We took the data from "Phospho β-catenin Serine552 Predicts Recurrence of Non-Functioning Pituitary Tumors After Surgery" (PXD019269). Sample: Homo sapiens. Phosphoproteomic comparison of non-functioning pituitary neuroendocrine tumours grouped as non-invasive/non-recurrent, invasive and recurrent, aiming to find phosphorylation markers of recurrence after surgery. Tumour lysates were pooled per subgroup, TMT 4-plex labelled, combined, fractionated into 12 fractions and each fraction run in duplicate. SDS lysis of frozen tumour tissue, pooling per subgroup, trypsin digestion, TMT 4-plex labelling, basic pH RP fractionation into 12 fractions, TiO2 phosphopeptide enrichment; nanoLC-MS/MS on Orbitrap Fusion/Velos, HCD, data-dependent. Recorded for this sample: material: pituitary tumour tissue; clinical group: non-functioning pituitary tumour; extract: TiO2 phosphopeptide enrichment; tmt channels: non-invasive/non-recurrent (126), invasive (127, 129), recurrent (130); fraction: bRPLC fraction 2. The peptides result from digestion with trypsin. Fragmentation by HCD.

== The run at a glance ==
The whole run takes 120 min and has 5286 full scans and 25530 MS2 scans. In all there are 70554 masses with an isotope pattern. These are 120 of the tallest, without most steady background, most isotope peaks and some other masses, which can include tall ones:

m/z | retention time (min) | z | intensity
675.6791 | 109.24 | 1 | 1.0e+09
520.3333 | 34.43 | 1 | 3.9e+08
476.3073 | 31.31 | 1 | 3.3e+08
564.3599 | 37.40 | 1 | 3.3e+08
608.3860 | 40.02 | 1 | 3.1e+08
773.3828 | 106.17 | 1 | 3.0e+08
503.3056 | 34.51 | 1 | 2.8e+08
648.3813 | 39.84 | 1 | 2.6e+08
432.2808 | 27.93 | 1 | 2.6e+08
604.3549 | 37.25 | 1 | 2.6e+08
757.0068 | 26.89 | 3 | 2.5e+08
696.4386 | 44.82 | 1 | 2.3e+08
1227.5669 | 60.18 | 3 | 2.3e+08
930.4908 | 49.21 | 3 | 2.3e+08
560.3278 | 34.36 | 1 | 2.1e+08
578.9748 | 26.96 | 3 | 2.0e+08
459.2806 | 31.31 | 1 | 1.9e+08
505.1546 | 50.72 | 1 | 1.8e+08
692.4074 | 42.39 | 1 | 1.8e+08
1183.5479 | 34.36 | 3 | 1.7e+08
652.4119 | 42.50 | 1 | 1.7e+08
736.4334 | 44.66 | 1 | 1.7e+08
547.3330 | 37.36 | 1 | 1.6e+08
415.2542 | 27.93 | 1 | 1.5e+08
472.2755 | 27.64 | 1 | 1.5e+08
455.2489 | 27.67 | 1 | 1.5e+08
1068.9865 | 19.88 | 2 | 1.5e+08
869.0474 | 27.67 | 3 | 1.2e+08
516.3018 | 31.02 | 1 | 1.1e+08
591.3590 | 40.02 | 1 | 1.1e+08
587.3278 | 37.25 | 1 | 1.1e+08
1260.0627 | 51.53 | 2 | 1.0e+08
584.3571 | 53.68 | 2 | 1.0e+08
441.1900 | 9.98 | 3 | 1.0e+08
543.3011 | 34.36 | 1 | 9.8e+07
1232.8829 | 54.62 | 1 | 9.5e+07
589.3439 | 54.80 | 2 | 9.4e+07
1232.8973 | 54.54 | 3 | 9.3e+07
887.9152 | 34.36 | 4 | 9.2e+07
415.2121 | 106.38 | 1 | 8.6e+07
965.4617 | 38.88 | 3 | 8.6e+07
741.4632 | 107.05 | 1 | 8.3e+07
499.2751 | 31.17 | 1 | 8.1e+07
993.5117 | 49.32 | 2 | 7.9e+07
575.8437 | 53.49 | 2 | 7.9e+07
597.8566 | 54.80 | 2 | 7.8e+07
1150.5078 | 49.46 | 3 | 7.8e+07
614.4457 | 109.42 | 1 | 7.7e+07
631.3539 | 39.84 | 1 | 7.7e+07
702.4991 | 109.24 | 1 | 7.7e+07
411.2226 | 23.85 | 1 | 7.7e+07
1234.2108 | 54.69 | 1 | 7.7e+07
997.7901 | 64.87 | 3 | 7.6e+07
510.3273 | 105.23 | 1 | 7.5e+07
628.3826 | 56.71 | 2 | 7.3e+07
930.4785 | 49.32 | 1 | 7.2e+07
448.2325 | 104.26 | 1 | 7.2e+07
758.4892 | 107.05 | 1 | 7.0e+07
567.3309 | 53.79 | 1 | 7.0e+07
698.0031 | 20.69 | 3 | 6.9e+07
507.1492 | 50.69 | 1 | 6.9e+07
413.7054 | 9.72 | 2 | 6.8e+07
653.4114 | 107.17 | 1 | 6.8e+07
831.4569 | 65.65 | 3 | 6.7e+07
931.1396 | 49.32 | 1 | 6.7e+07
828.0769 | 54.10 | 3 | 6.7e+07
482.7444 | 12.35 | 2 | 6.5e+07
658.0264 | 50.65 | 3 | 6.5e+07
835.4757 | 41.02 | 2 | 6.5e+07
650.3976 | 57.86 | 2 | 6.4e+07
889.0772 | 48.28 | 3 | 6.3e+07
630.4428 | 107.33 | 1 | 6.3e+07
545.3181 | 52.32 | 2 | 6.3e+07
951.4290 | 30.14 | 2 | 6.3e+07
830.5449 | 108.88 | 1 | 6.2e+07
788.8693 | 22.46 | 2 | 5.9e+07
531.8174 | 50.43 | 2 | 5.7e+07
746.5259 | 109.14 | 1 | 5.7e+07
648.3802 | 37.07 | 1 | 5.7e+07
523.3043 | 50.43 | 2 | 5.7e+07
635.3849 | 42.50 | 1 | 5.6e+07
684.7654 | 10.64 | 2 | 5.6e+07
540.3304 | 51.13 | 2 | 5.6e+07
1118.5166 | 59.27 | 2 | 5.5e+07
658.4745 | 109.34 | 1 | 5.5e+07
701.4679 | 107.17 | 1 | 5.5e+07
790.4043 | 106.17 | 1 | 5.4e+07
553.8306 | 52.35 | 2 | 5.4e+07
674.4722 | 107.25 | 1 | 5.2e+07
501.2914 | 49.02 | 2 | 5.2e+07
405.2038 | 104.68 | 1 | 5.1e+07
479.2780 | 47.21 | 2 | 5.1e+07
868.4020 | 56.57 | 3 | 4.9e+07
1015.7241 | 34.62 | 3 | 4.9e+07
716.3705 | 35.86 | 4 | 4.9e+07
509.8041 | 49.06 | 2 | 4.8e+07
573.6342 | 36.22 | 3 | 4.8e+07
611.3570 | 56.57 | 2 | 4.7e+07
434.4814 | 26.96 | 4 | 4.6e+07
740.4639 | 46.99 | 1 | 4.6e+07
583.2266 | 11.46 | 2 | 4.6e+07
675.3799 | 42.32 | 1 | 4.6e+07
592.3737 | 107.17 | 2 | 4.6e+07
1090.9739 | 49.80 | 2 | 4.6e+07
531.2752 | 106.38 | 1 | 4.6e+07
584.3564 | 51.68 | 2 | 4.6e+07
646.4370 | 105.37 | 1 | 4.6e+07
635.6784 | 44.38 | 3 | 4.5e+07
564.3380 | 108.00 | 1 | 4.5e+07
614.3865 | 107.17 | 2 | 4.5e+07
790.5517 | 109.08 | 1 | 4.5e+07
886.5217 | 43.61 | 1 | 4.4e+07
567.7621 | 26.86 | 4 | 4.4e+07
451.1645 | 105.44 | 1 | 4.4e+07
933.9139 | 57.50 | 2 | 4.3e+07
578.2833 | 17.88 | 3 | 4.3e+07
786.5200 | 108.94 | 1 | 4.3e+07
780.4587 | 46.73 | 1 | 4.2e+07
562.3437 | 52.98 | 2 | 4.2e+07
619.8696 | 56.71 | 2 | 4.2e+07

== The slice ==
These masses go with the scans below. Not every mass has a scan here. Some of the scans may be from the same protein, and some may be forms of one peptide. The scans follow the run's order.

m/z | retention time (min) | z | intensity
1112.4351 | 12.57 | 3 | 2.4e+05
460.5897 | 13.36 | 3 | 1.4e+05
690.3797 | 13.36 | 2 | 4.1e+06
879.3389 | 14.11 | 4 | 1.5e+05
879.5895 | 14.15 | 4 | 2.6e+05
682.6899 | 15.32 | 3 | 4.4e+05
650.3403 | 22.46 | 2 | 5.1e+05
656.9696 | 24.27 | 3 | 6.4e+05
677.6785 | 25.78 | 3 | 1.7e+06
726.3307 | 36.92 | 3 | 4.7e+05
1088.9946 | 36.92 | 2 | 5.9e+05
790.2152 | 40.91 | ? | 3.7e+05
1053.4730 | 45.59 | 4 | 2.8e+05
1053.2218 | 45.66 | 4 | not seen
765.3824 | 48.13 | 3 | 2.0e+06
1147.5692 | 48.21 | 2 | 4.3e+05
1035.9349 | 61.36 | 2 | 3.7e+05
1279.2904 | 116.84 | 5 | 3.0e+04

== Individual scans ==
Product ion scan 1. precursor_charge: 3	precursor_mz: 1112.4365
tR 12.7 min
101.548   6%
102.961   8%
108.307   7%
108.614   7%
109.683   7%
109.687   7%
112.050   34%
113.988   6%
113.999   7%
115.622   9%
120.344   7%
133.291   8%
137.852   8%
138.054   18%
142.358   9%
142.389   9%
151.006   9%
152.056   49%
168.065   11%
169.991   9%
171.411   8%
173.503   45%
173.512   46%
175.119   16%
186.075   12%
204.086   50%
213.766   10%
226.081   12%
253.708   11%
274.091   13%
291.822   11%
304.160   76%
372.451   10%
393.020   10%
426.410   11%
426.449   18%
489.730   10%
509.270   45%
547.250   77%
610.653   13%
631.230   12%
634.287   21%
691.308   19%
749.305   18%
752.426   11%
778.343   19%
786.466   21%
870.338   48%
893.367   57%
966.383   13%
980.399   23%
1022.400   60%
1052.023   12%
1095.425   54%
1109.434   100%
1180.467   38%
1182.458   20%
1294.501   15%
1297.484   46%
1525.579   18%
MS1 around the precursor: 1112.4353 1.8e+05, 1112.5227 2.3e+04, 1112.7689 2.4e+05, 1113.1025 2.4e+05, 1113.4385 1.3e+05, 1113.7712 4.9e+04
Candidate peptides: {"[TMT6plex]-DSDSGSDSDSDQENAASGSNASGSESDQDER": 0.99}
Peak identities: 175.119 -> y1, 304.160 -> y2, 749.305 -> y6, 1022.400 -> y9, 1109.434 -> y10, 1180.467 -> y11, 1294.501 -> y12, 547.250 -> b3, 634.287 -> b4, 691.308 -> b5, 778.343 -> b6, 893.367 -> b7, 980.399 -> b8, 1095.425 -> b9, 1182.458 -> b10, 1297.484 -> b11

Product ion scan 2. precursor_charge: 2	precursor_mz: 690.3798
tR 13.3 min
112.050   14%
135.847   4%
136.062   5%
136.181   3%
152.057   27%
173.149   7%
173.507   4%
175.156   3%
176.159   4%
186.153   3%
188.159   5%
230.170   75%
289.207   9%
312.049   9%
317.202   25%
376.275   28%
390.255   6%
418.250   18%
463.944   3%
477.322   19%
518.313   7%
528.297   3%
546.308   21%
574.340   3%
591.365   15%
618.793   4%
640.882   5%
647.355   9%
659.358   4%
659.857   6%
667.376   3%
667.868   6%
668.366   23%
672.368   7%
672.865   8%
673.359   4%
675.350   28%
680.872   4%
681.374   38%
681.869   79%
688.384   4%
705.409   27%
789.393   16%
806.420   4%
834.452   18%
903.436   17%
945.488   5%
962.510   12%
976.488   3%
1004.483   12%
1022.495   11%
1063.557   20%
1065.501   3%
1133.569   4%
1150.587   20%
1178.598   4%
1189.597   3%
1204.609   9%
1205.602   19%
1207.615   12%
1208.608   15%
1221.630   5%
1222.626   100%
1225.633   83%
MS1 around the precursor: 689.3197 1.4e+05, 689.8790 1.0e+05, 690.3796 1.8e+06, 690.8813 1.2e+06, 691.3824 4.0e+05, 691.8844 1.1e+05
Candidate peptides: {"[TMT6plex]-STQENNTK[TMT6plex]": 0.99}
Peak identities: 376.275 -> y1, 477.322 -> y2, 591.365 -> y3, 705.409 -> y4, 834.452 -> y5, 962.510 -> y6, 1063.557 -> y7, 317.202 -> b1, 418.250 -> b2, 546.308 -> b3, 675.350 -> b4, 789.393 -> b5, 903.436 -> b6, 1004.483 -> b7, 574.340 -> y3-NH3, 688.384 -> y4-NH3, 945.488 -> y6-NH3, 528.297 -> b3-H2O, 289.207 -> a1, 390.255 -> a2, 518.313 -> a3, 647.355 -> a4, 976.488 -> a7, 681.374 -> parent-H2O++, 681.869 -> parent-NH3++, 230.170 -> cleaved tag

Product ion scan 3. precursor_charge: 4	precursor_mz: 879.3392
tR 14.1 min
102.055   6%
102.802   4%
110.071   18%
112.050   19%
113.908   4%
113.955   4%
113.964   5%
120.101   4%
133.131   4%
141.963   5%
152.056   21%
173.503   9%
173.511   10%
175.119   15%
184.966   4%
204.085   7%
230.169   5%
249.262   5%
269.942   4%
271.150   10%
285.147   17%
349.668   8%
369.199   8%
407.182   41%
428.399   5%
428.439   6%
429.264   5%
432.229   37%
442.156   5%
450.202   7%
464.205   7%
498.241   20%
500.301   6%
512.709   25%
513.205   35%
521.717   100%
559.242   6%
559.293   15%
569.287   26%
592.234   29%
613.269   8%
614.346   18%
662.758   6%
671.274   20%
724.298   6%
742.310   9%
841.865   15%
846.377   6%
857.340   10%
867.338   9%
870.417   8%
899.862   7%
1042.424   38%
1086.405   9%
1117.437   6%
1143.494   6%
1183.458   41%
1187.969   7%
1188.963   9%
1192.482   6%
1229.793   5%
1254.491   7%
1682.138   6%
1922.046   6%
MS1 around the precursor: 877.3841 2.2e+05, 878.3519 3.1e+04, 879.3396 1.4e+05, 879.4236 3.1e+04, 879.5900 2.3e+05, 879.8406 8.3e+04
Candidate peptides: {"[TMT6plex]-SDHEDNDPSDVDQHS[Phospho]GSEAPNDDEDEGHR": 0.60, "[TMT6plex]-SDHEDNDPSDVDQHSGS[Phospho]EAPNDDEDEGHR": 0.40}
The fragments leave the site open.
Peak identities, taking the likeliest candidate: 175.119 -> y1, 369.199 -> y3, 498.241 -> y4, 613.269 -> y5, 742.310 -> y6, 857.340 -> y7, 1086.405 -> y9, 1183.458 -> y10, 592.234 -> y10++, 1254.491 -> y11, 432.229 -> b2, 569.287 -> b3, 285.147 -> b3++, 349.668 -> b4++, 407.182 -> b5++, 464.205 -> b6++, 1042.424 -> b7, 521.717 -> b7++, 671.274 -> b10++, 724.298 -> y6-H2O, 867.338 -> y16-H3PO4++, 1187.969 -> y22-H3PO4++, 512.709 -> b7-H2O++, 513.205 -> b7-NH3++, 662.758 -> b10-NH3++, 442.156 -> internal DNDP, 102.055 -> immonium E, 110.071 -> immonium H, 230.169 -> cleaved tag
Probable second peptide in the scan: [TMT6plex]-GAAANPENEDQQQR [z=2] - 429.264 -> b3, 500.301 -> b4, 559.293 -> y4, 614.346 -> b5, 1143.494 -> y9

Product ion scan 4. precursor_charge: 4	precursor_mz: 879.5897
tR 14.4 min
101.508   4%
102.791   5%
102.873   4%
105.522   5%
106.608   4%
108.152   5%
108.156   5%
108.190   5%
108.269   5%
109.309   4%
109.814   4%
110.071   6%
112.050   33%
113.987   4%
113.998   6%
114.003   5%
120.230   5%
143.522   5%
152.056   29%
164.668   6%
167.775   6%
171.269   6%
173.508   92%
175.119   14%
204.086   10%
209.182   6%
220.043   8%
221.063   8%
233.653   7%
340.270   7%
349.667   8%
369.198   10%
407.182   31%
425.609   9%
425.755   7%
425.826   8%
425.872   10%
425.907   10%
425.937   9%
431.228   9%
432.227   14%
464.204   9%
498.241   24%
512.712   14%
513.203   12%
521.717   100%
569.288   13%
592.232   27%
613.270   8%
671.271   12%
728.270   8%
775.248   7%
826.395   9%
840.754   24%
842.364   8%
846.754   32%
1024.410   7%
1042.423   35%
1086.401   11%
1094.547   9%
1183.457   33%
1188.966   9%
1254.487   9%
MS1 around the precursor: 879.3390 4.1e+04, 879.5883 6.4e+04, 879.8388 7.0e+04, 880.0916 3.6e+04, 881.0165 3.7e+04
Candidate peptides: {"[TMT6plex]-SDHEDNDPSDVDQHS[Phospho]GSEAPNDDEDEGHR selected as M+1": 0.55, "[TMT6plex]-SDHEDNDPSDVDQHSGS[Phospho]EAPNDDEDEGHR selected as M+1": 0.35, "[TMT6plex]-SDHEDNDPS[Phospho]DVDQHSGSEAPNDDEDEGHR selected as M+1": 0.05}
The fragments leave the site open.
Peak identities, taking the likeliest candidate: 175.119 -> y1, 369.198 -> y3, 498.241 -> y4, 613.270 -> y5, 1086.401 -> y9, 1183.457 -> y10, 592.232 -> y10++, 1254.487 -> y11, 432.227 -> b2, 569.288 -> b3, 349.667 -> b4++, 407.182 -> b5++, 464.204 -> b6++, 1042.423 -> b7, 521.717 -> b7++, 671.271 -> b10++, 1024.410 -> b7-H2O, 512.712 -> b7-H2O++, 513.203 -> b7-NH3++, 110.071 -> immonium H

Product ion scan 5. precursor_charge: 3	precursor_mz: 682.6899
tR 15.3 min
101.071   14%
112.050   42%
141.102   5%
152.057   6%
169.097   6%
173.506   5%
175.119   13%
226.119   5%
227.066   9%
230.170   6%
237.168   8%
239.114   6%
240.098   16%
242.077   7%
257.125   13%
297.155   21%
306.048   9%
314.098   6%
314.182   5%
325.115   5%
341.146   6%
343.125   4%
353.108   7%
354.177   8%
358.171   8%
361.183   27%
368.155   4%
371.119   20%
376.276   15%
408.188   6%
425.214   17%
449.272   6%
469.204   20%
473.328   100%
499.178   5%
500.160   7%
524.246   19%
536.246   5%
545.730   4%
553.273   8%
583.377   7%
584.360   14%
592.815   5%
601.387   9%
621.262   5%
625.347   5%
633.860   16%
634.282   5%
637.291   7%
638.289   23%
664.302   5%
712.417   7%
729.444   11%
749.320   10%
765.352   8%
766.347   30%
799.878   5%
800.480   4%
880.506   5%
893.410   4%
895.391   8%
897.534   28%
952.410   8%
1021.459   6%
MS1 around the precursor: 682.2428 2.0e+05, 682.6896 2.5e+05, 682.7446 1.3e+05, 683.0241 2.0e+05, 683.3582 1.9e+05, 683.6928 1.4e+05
Candidate peptides: {"DPQQPAQQQQPAQQPK[TMT6plex]": 0.99}
Peak identities: 376.276 -> y1, 473.328 -> y2, 237.168 -> y2++, 601.387 -> y3, 729.444 -> y4, 800.480 -> y5, 897.534 -> y6, 449.272 -> y6++, 341.146 -> b3, 469.204 -> b4, 637.291 -> b6, 765.352 -> b7, 893.410 -> b8, 583.377 -> y3-H2O, 584.360 -> y3-NH3, 712.417 -> y4-NH3, 880.506 -> y6-NH3, 297.155 -> internal QPA, 354.177 -> internal PQQ, 425.214 -> internal QQPA, 553.273 -> internal PAQQQ, 101.071 -> immonium Q, 230.170 -> cleaved tag

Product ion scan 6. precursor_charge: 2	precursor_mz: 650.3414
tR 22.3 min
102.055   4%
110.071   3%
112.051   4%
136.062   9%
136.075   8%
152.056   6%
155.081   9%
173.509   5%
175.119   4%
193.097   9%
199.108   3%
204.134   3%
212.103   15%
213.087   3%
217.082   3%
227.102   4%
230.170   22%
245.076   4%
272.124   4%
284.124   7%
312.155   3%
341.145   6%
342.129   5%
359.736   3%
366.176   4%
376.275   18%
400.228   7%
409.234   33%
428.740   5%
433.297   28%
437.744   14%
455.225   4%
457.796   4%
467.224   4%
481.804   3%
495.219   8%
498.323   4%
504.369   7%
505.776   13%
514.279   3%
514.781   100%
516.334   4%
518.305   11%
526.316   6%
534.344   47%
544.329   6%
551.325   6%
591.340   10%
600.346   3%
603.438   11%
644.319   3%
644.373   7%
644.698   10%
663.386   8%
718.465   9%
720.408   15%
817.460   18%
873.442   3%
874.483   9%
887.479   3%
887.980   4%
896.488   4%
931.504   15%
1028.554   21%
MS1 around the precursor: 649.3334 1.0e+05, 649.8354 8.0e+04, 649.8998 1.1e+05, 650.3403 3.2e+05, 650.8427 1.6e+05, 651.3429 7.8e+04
Candidate peptides: {"DGVPGGPGETGK[TMT6plex]": 0.99}
Peak identities: 376.275 -> y1, 433.297 -> y2, 534.344 -> y3, 663.386 -> y4, 720.408 -> y5, 817.460 -> y6, 409.234 -> y6++, 874.483 -> y7, 437.744 -> y7++, 931.504 -> y8, 1028.554 -> y9, 514.781 -> y9++, 272.124 -> b3, 516.334 -> y3-H2O, 400.228 -> y6-H2O++, 428.740 -> y7-H2O++, 505.776 -> y9-H2O++, 155.081 -> internal PG, 212.103 -> internal PGG, 284.124 -> internal PGE, 341.145 -> internal GPGE, 366.176 -> internal PGGPG, 495.219 -> internal PGGPGE, 102.055 -> immonium E, 230.170 -> cleaved tag

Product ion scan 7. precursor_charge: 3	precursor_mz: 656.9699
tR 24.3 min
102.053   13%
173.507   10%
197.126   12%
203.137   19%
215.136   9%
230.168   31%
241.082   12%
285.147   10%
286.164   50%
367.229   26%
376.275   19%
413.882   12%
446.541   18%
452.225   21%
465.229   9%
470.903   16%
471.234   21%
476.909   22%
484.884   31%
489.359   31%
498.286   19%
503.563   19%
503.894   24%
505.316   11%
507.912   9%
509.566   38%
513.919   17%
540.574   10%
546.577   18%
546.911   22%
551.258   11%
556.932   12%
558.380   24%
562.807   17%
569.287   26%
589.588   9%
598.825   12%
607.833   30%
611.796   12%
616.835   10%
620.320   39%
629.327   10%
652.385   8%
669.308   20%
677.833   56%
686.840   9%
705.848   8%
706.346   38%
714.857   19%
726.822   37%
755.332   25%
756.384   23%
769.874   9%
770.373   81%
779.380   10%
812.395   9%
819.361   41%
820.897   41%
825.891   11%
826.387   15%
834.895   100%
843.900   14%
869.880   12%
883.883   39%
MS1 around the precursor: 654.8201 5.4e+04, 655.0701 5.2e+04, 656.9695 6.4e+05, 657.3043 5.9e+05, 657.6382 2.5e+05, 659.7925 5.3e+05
Candidate peptides: {"[TMT6plex]-HSDS[Phospho]K[TMT6plex]EDDGQEIA": 0.95}
Peak identities: 203.137 -> y2, 367.229 -> b1, 569.287 -> b3, 285.147 -> b3++, 611.796 -> b6++, 669.308 -> b7++, 726.822 -> b8++, 755.332 -> b9++, 819.361 -> b10++, 883.883 -> b11++, 498.286 -> b5-H3PO4++, 562.807 -> b6-H3PO4++, 620.320 -> b7-H3PO4++, 677.833 -> b8-H3PO4++, 706.346 -> b9-H3PO4++, 770.373 -> b10-H3PO4++, 834.895 -> b11-H3PO4++, 102.053 -> immonium E, 230.168 -> cleaved tag

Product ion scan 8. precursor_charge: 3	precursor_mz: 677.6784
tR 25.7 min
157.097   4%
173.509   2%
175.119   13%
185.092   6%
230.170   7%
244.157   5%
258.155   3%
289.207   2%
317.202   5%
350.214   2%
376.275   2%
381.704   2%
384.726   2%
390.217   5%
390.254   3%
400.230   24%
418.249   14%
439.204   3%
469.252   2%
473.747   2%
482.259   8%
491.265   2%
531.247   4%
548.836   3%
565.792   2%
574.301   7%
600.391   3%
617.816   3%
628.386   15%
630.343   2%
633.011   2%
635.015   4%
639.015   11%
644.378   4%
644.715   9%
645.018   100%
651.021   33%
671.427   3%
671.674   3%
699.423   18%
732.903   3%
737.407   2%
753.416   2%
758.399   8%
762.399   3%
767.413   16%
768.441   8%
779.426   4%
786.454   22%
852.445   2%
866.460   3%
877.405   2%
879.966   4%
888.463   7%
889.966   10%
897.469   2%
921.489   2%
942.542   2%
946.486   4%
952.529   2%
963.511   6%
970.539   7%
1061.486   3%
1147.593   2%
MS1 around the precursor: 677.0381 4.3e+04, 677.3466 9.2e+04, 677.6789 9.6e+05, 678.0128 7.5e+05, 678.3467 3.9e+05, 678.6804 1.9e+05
Candidate peptides: {"[TMT6plex]-STPLASPSPSPGRS[Phospho]PQR": 0.99}
Peak identities: 175.119 -> y1, 400.230 -> y3, 877.405 -> y7, 439.204 -> y7++, 1061.486 -> y9, 531.247 -> y9++, 317.202 -> b1, 418.249 -> b2, 628.386 -> b4, 699.423 -> b5, 786.454 -> b6, 970.539 -> b8, 732.903 -> b13++, 469.252 -> y4-H3PO4, 779.426 -> y7-H3PO4, 390.217 -> y7-H3PO4++, 866.460 -> y8-H3PO4, 963.511 -> y9-H3PO4, 482.259 -> y9-H3PO4++, 1147.593 -> y11-H3PO4, 574.301 -> y11-H3PO4++, 617.816 -> y12-H3PO4++, 758.399 -> y15-H3PO4++, 768.441 -> b6-H2O, 952.529 -> b8-H2O, 767.413 -> b14-H3PO4++, 879.966 -> b16-H3PO4++, 289.207 -> a1, 390.254 -> a2, 600.391 -> a4, 671.427 -> a5, 942.542 -> a8, 645.018 -> parent-H3PO4+++, 671.674 -> parent-H2O+++, 157.097 -> internal SP-CO, 185.092 -> internal SP, 230.170 -> cleaved tag

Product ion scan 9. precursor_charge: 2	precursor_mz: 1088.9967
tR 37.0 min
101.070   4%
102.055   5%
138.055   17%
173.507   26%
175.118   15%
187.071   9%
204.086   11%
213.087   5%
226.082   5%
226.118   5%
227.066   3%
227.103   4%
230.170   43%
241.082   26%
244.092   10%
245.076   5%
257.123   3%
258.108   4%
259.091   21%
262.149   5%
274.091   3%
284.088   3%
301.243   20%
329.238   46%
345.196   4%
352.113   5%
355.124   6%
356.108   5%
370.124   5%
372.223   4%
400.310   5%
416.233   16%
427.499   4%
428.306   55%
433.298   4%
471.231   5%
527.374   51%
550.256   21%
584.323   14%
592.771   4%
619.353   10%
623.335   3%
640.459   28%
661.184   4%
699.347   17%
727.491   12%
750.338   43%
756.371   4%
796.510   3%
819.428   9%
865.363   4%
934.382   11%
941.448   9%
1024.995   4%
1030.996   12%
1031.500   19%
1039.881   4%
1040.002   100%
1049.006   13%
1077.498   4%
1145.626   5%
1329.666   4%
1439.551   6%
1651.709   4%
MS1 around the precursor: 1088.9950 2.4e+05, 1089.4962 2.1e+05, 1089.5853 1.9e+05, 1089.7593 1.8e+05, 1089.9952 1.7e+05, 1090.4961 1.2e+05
Candidate peptides: {"[TMT6plex]-VVVISSSEDS[Phospho]DAENSSSR": 0.98}
Peak identities: 175.118 -> y1, 262.149 -> y2, 550.256 -> y5, 750.338 -> y7, 865.363 -> y8, 329.238 -> b1, 428.306 -> b2, 527.374 -> b3, 640.459 -> b4, 727.491 -> b5, 1145.626 -> b9, 934.382 -> y9-H3PO4, 1439.551 -> y14-H3PO4, 1651.709 -> y16-H3PO4, 796.510 -> b6-H2O, 1329.666 -> b11-H3PO4, 301.243 -> a1, 400.310 -> a2, 1040.002 -> parent-H3PO4++, 187.071 -> internal DA, 226.082 -> internal EN-H2O, 227.066 -> internal ED-H2O, 244.092 -> internal EN, 245.076 -> internal ED, 102.055 -> immonium E, 230.170 -> cleaved tag

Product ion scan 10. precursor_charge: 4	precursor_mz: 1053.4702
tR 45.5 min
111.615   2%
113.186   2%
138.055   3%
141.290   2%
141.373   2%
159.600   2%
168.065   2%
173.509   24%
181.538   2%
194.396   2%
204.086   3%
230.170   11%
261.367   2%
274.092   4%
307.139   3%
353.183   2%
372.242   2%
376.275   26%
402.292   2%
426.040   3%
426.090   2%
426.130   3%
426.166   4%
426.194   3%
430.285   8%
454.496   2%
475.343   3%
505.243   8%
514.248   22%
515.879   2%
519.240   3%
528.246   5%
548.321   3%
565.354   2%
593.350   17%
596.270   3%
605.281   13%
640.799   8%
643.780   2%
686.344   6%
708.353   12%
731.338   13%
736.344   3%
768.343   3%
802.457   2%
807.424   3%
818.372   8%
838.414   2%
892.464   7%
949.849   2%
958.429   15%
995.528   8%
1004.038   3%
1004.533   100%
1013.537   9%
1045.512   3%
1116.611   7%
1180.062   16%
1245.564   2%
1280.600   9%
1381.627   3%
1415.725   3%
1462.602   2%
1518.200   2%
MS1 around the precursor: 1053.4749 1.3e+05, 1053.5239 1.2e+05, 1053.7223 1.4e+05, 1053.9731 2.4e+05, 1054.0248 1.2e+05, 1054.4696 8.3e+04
Candidate peptides: {"[TMT6plex]-AAEDDSAS[Phospho]PPGAASDAEPGDEERPGLQVDC[Carbamidomethyl]VVC[Carbamidomethyl]GDK[TMT6plex] selected as M+1": 0.90}
Peak identities: 376.275 -> y1, 548.321 -> y3, 708.353 -> y4, 807.424 -> y5, 838.414 -> y13++, 1045.512 -> y16++, 1180.062 -> y19++, 372.242 -> b2, 731.338 -> b5, 818.372 -> b6, 958.429 -> b8-H3PO4, 230.170 -> cleaved tag

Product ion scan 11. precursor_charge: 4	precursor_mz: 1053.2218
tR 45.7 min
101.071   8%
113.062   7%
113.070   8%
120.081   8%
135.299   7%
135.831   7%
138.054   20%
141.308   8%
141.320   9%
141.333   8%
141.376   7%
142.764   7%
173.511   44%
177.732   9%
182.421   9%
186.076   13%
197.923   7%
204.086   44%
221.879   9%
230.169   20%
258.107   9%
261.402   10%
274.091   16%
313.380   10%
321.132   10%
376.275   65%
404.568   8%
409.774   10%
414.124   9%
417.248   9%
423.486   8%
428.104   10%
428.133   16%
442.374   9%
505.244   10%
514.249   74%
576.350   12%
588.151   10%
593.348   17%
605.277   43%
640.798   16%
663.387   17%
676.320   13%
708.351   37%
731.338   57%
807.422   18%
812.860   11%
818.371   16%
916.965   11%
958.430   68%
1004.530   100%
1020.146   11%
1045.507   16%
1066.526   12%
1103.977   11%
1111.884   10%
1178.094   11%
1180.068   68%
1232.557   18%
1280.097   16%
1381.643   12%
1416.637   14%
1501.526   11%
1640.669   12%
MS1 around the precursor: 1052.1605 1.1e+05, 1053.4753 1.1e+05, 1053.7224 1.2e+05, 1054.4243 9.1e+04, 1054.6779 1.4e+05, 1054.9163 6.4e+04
Candidate peptides: {"[TMT6plex]-AAEDDSAS[Phospho]PPGAASDAEPGDEERPGLQVDC[Carbamidomethyl]VVC[Carbamidomethyl]GDK[TMT6plex]": 0.90}
Peak identities: 376.275 -> y1, 708.351 -> y4, 807.422 -> y5, 1066.526 -> y7, 1045.507 -> y16++, 1180.068 -> y19++, 1280.097 -> y21++, 1416.637 -> y24++, 731.338 -> b5, 818.371 -> b6, 958.430 -> b8-H3PO4, 101.071 -> immonium Q, 230.169 -> cleaved tag

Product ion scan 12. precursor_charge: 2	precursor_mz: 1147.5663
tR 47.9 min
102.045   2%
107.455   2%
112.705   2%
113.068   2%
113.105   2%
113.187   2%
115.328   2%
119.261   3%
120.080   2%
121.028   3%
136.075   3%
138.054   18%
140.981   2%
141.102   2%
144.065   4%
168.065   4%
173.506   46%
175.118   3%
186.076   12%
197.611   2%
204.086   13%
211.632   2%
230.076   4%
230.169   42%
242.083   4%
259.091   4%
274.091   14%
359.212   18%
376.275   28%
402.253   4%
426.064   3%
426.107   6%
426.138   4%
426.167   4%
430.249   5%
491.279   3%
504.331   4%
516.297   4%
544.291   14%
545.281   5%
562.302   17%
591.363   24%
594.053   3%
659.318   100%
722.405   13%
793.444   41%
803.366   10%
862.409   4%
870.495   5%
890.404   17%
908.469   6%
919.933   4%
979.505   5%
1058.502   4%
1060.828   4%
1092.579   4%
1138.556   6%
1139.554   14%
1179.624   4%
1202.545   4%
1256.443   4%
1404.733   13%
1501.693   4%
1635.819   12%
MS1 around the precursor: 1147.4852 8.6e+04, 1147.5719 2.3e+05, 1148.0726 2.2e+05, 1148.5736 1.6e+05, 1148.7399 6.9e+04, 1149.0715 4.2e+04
Candidate peptides: {"[TMT6plex]-EANN[Deamidated]GSSPAGSLADAMSQK[TMT6plex]": 0.98}
Peak identities: 376.275 -> y1, 504.331 -> y2, 591.363 -> y3, 722.405 -> y4, 793.444 -> y5, 908.469 -> y6, 979.505 -> y7, 1092.579 -> y8, 1179.624 -> y9, 1404.733 -> y12, 1635.819 -> y15, 359.212 -> b1, 430.249 -> b2, 544.291 -> b3, 659.318 -> b4, 803.366 -> b6, 890.404 -> b7, 1202.545 -> b11, 1501.693 -> b14, 402.253 -> a2, 516.297 -> a3, 862.409 -> a7, 1138.556 -> parent-H2O++, 230.076 -> internal NN[Deamidated], 230.169 -> cleaved tag

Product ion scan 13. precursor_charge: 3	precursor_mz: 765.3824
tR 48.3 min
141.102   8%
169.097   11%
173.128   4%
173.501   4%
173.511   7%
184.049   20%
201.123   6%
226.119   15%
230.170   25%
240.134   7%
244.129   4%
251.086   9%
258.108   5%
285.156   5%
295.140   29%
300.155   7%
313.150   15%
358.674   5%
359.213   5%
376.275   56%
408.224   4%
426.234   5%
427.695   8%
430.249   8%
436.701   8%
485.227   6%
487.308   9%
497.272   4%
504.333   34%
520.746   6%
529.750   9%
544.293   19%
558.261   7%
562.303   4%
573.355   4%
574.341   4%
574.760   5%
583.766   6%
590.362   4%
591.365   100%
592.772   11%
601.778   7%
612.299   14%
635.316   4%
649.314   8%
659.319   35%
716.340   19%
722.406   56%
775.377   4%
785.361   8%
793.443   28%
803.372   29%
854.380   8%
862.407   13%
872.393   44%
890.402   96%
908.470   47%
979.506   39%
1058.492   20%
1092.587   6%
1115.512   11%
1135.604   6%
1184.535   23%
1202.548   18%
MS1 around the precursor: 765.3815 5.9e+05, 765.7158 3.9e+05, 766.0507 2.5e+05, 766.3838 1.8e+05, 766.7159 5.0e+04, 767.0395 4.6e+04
The same neutral mass as scan 12, at another charge and at about the same time. Recurring here: that scan's y1, y2, y3, y4, y5, y6, y7 and y8.
Candidate peptides: {"[TMT6plex]-EANN[Deamidated]GSSPAGSLADAMSQK[TMT6plex]": 0.99}
Peak identities: 376.275 -> y1, 504.333 -> y2, 591.365 -> y3, 722.406 -> y4, 793.443 -> y5, 908.470 -> y6, 979.506 -> y7, 1092.587 -> y8, 359.213 -> b1, 430.249 -> b2, 544.293 -> b3, 659.319 -> b4, 716.340 -> b5, 803.372 -> b6, 890.402 -> b7, 1058.492 -> b9, 1115.512 -> b10, 1202.548 -> b11, 487.308 -> y2-NH3, 573.355 -> y3-H2O, 574.341 -> y3-NH3, 785.361 -> b6-H2O, 872.393 -> b7-H2O, 1184.535 -> b11-H2O, 775.377 -> a6, 862.407 -> a7, 141.102 -> internal PA-CO, 169.097 -> internal PA, 173.128 -> internal SL-CO, 201.123 -> internal SL, 226.119 -> internal PAG, 258.108 -> internal ADA, 300.155 -> internal LAD, 313.150 -> internal SPAG, 426.234 -> internal PAGSL, 497.272 -> internal PAGSLA, 230.170 -> cleaved tag

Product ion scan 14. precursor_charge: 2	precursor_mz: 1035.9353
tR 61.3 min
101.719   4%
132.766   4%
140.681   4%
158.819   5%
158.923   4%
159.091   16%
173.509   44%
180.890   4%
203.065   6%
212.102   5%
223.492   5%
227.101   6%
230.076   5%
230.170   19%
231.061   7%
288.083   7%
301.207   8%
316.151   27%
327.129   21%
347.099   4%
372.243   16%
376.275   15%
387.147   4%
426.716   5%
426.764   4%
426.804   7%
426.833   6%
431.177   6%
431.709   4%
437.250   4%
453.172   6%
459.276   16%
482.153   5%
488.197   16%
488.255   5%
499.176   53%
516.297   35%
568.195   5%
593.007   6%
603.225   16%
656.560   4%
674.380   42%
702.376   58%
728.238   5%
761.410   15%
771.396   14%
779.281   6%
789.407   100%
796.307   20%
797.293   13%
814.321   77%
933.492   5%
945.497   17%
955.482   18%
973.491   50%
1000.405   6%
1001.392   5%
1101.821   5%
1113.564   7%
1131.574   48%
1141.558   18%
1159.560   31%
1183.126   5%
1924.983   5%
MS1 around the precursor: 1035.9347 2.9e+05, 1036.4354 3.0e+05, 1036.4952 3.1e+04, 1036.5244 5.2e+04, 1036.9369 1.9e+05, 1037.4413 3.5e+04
Candidate peptides: {"[TMT6plex]-AASGWSPSWPNDGDLS[Phospho]D": 0.99}
Peak identities: 301.207 -> b1, 372.243 -> b2, 459.276 -> b3, 516.297 -> b4, 702.376 -> b5, 789.407 -> b6, 973.491 -> b8, 1159.560 -> b9, 203.065 -> y2-H3PO4, 316.151 -> y3-H3PO4, 431.177 -> y4-H3PO4, 488.197 -> y5-H3PO4, 603.225 -> y6-H3PO4, 814.321 -> y8-H3PO4, 1000.405 -> y9-H3PO4, 771.396 -> b6-H2O, 955.482 -> b8-H2O, 1141.558 -> b9-H2O, 674.380 -> a5, 761.410 -> a6, 945.497 -> a8, 1131.574 -> a9, 212.102 -> internal PN, 230.076 -> internal ND, 288.083 -> internal DGD, 327.129 -> internal PND, 499.176 -> internal PNDGD, 159.091 -> immonium W, 230.170 -> cleaved tag

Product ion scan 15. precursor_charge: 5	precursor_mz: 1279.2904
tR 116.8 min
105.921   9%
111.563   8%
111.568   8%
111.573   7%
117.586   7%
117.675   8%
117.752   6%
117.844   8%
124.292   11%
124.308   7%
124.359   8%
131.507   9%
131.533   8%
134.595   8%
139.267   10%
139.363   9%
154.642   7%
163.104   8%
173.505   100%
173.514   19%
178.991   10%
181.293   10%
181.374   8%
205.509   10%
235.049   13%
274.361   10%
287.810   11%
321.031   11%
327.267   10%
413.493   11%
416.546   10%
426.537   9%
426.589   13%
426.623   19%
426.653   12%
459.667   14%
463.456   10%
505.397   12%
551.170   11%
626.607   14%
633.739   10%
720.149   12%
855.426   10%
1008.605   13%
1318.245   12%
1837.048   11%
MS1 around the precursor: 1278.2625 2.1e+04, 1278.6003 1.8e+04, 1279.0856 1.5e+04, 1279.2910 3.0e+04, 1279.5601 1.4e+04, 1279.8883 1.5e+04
Candidate peptides: no confident match

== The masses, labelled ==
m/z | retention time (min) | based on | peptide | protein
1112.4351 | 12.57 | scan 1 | [TMT6plex]-DSDSGSDSDSDQENAASGSNASGSESDQDER | LEO1
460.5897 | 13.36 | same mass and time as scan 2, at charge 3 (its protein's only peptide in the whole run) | [TMT6plex]-STQENNTK[TMT6plex] | TIAL1 (rests on one peptide)
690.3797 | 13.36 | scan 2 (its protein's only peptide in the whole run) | [TMT6plex]-STQENNTK[TMT6plex] | TIAL1 (rests on one peptide)
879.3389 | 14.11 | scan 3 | [TMT6plex]-SDHEDNDPSDVDQHS[Phospho]GSEAPNDDEDEGHR (site uncertain) | LEO1
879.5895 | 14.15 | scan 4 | [TMT6plex]-SDHEDNDPSDVDQHS[Phospho]GSEAPNDDEDEGHR selected as M+1 (site uncertain) | LEO1
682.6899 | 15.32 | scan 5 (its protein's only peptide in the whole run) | DPQQPAQQQQPAQQPK[TMT6plex] | CCNK (rests on one peptide)
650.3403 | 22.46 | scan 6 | DGVPGGPGETGK[TMT6plex] | COL6A3
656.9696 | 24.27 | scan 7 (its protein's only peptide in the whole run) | [TMT6plex]-HSDS[Phospho]K[TMT6plex]EDDGQEIA | CD276 (rests on one peptide)
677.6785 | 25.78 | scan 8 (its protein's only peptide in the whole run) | [TMT6plex]-STPLASPSPSPGRS[Phospho]PQR | AHCTF1 (rests on one peptide)
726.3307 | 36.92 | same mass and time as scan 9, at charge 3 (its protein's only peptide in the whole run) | [TMT6plex]-VVVISSSEDS[Phospho]DAENSSSR | PML (rests on one peptide)
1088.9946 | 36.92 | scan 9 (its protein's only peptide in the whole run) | [TMT6plex]-VVVISSSEDS[Phospho]DAENSSSR | PML (rests on one peptide)
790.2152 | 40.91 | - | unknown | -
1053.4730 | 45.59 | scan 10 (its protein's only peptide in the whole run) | [TMT6plex]-AAEDDSAS[Phospho]PPGAASDAEPGDEERPGLQVDC[Carbamidomethyl]VVC[Carbamidomethyl]GDK[TMT6plex] selected as M+1 | NR2F6 (rests on one peptide)
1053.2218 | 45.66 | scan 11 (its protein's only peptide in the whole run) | [TMT6plex]-AAEDDSAS[Phospho]PPGAASDAEPGDEERPGLQVDC[Carbamidomethyl]VVC[Carbamidomethyl]GDK[TMT6plex] | NR2F6 (rests on one peptide)
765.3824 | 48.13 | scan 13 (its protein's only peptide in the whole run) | [TMT6plex]-EANN[Deamidated]GSSPAGSLADAMSQK[TMT6plex] | STAT5B (rests on one peptide)
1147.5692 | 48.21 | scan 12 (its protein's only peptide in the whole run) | [TMT6plex]-EANN[Deamidated]GSSPAGSLADAMSQK[TMT6plex] | STAT5B (rests on one peptide)
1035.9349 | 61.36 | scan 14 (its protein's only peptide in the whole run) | [TMT6plex]-AASGWSPSWPNDGDLS[Phospho]D | FGD2 (rests on one peptide)
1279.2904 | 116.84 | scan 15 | unknown | -

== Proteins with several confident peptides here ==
- Scans 1, 3 and 4: 2 peptides of RNA polymerase-associated protein LEO1 (LEO1, Q8WVC0). These scans cover residues 20-50 and 94-122 of its 666 residues.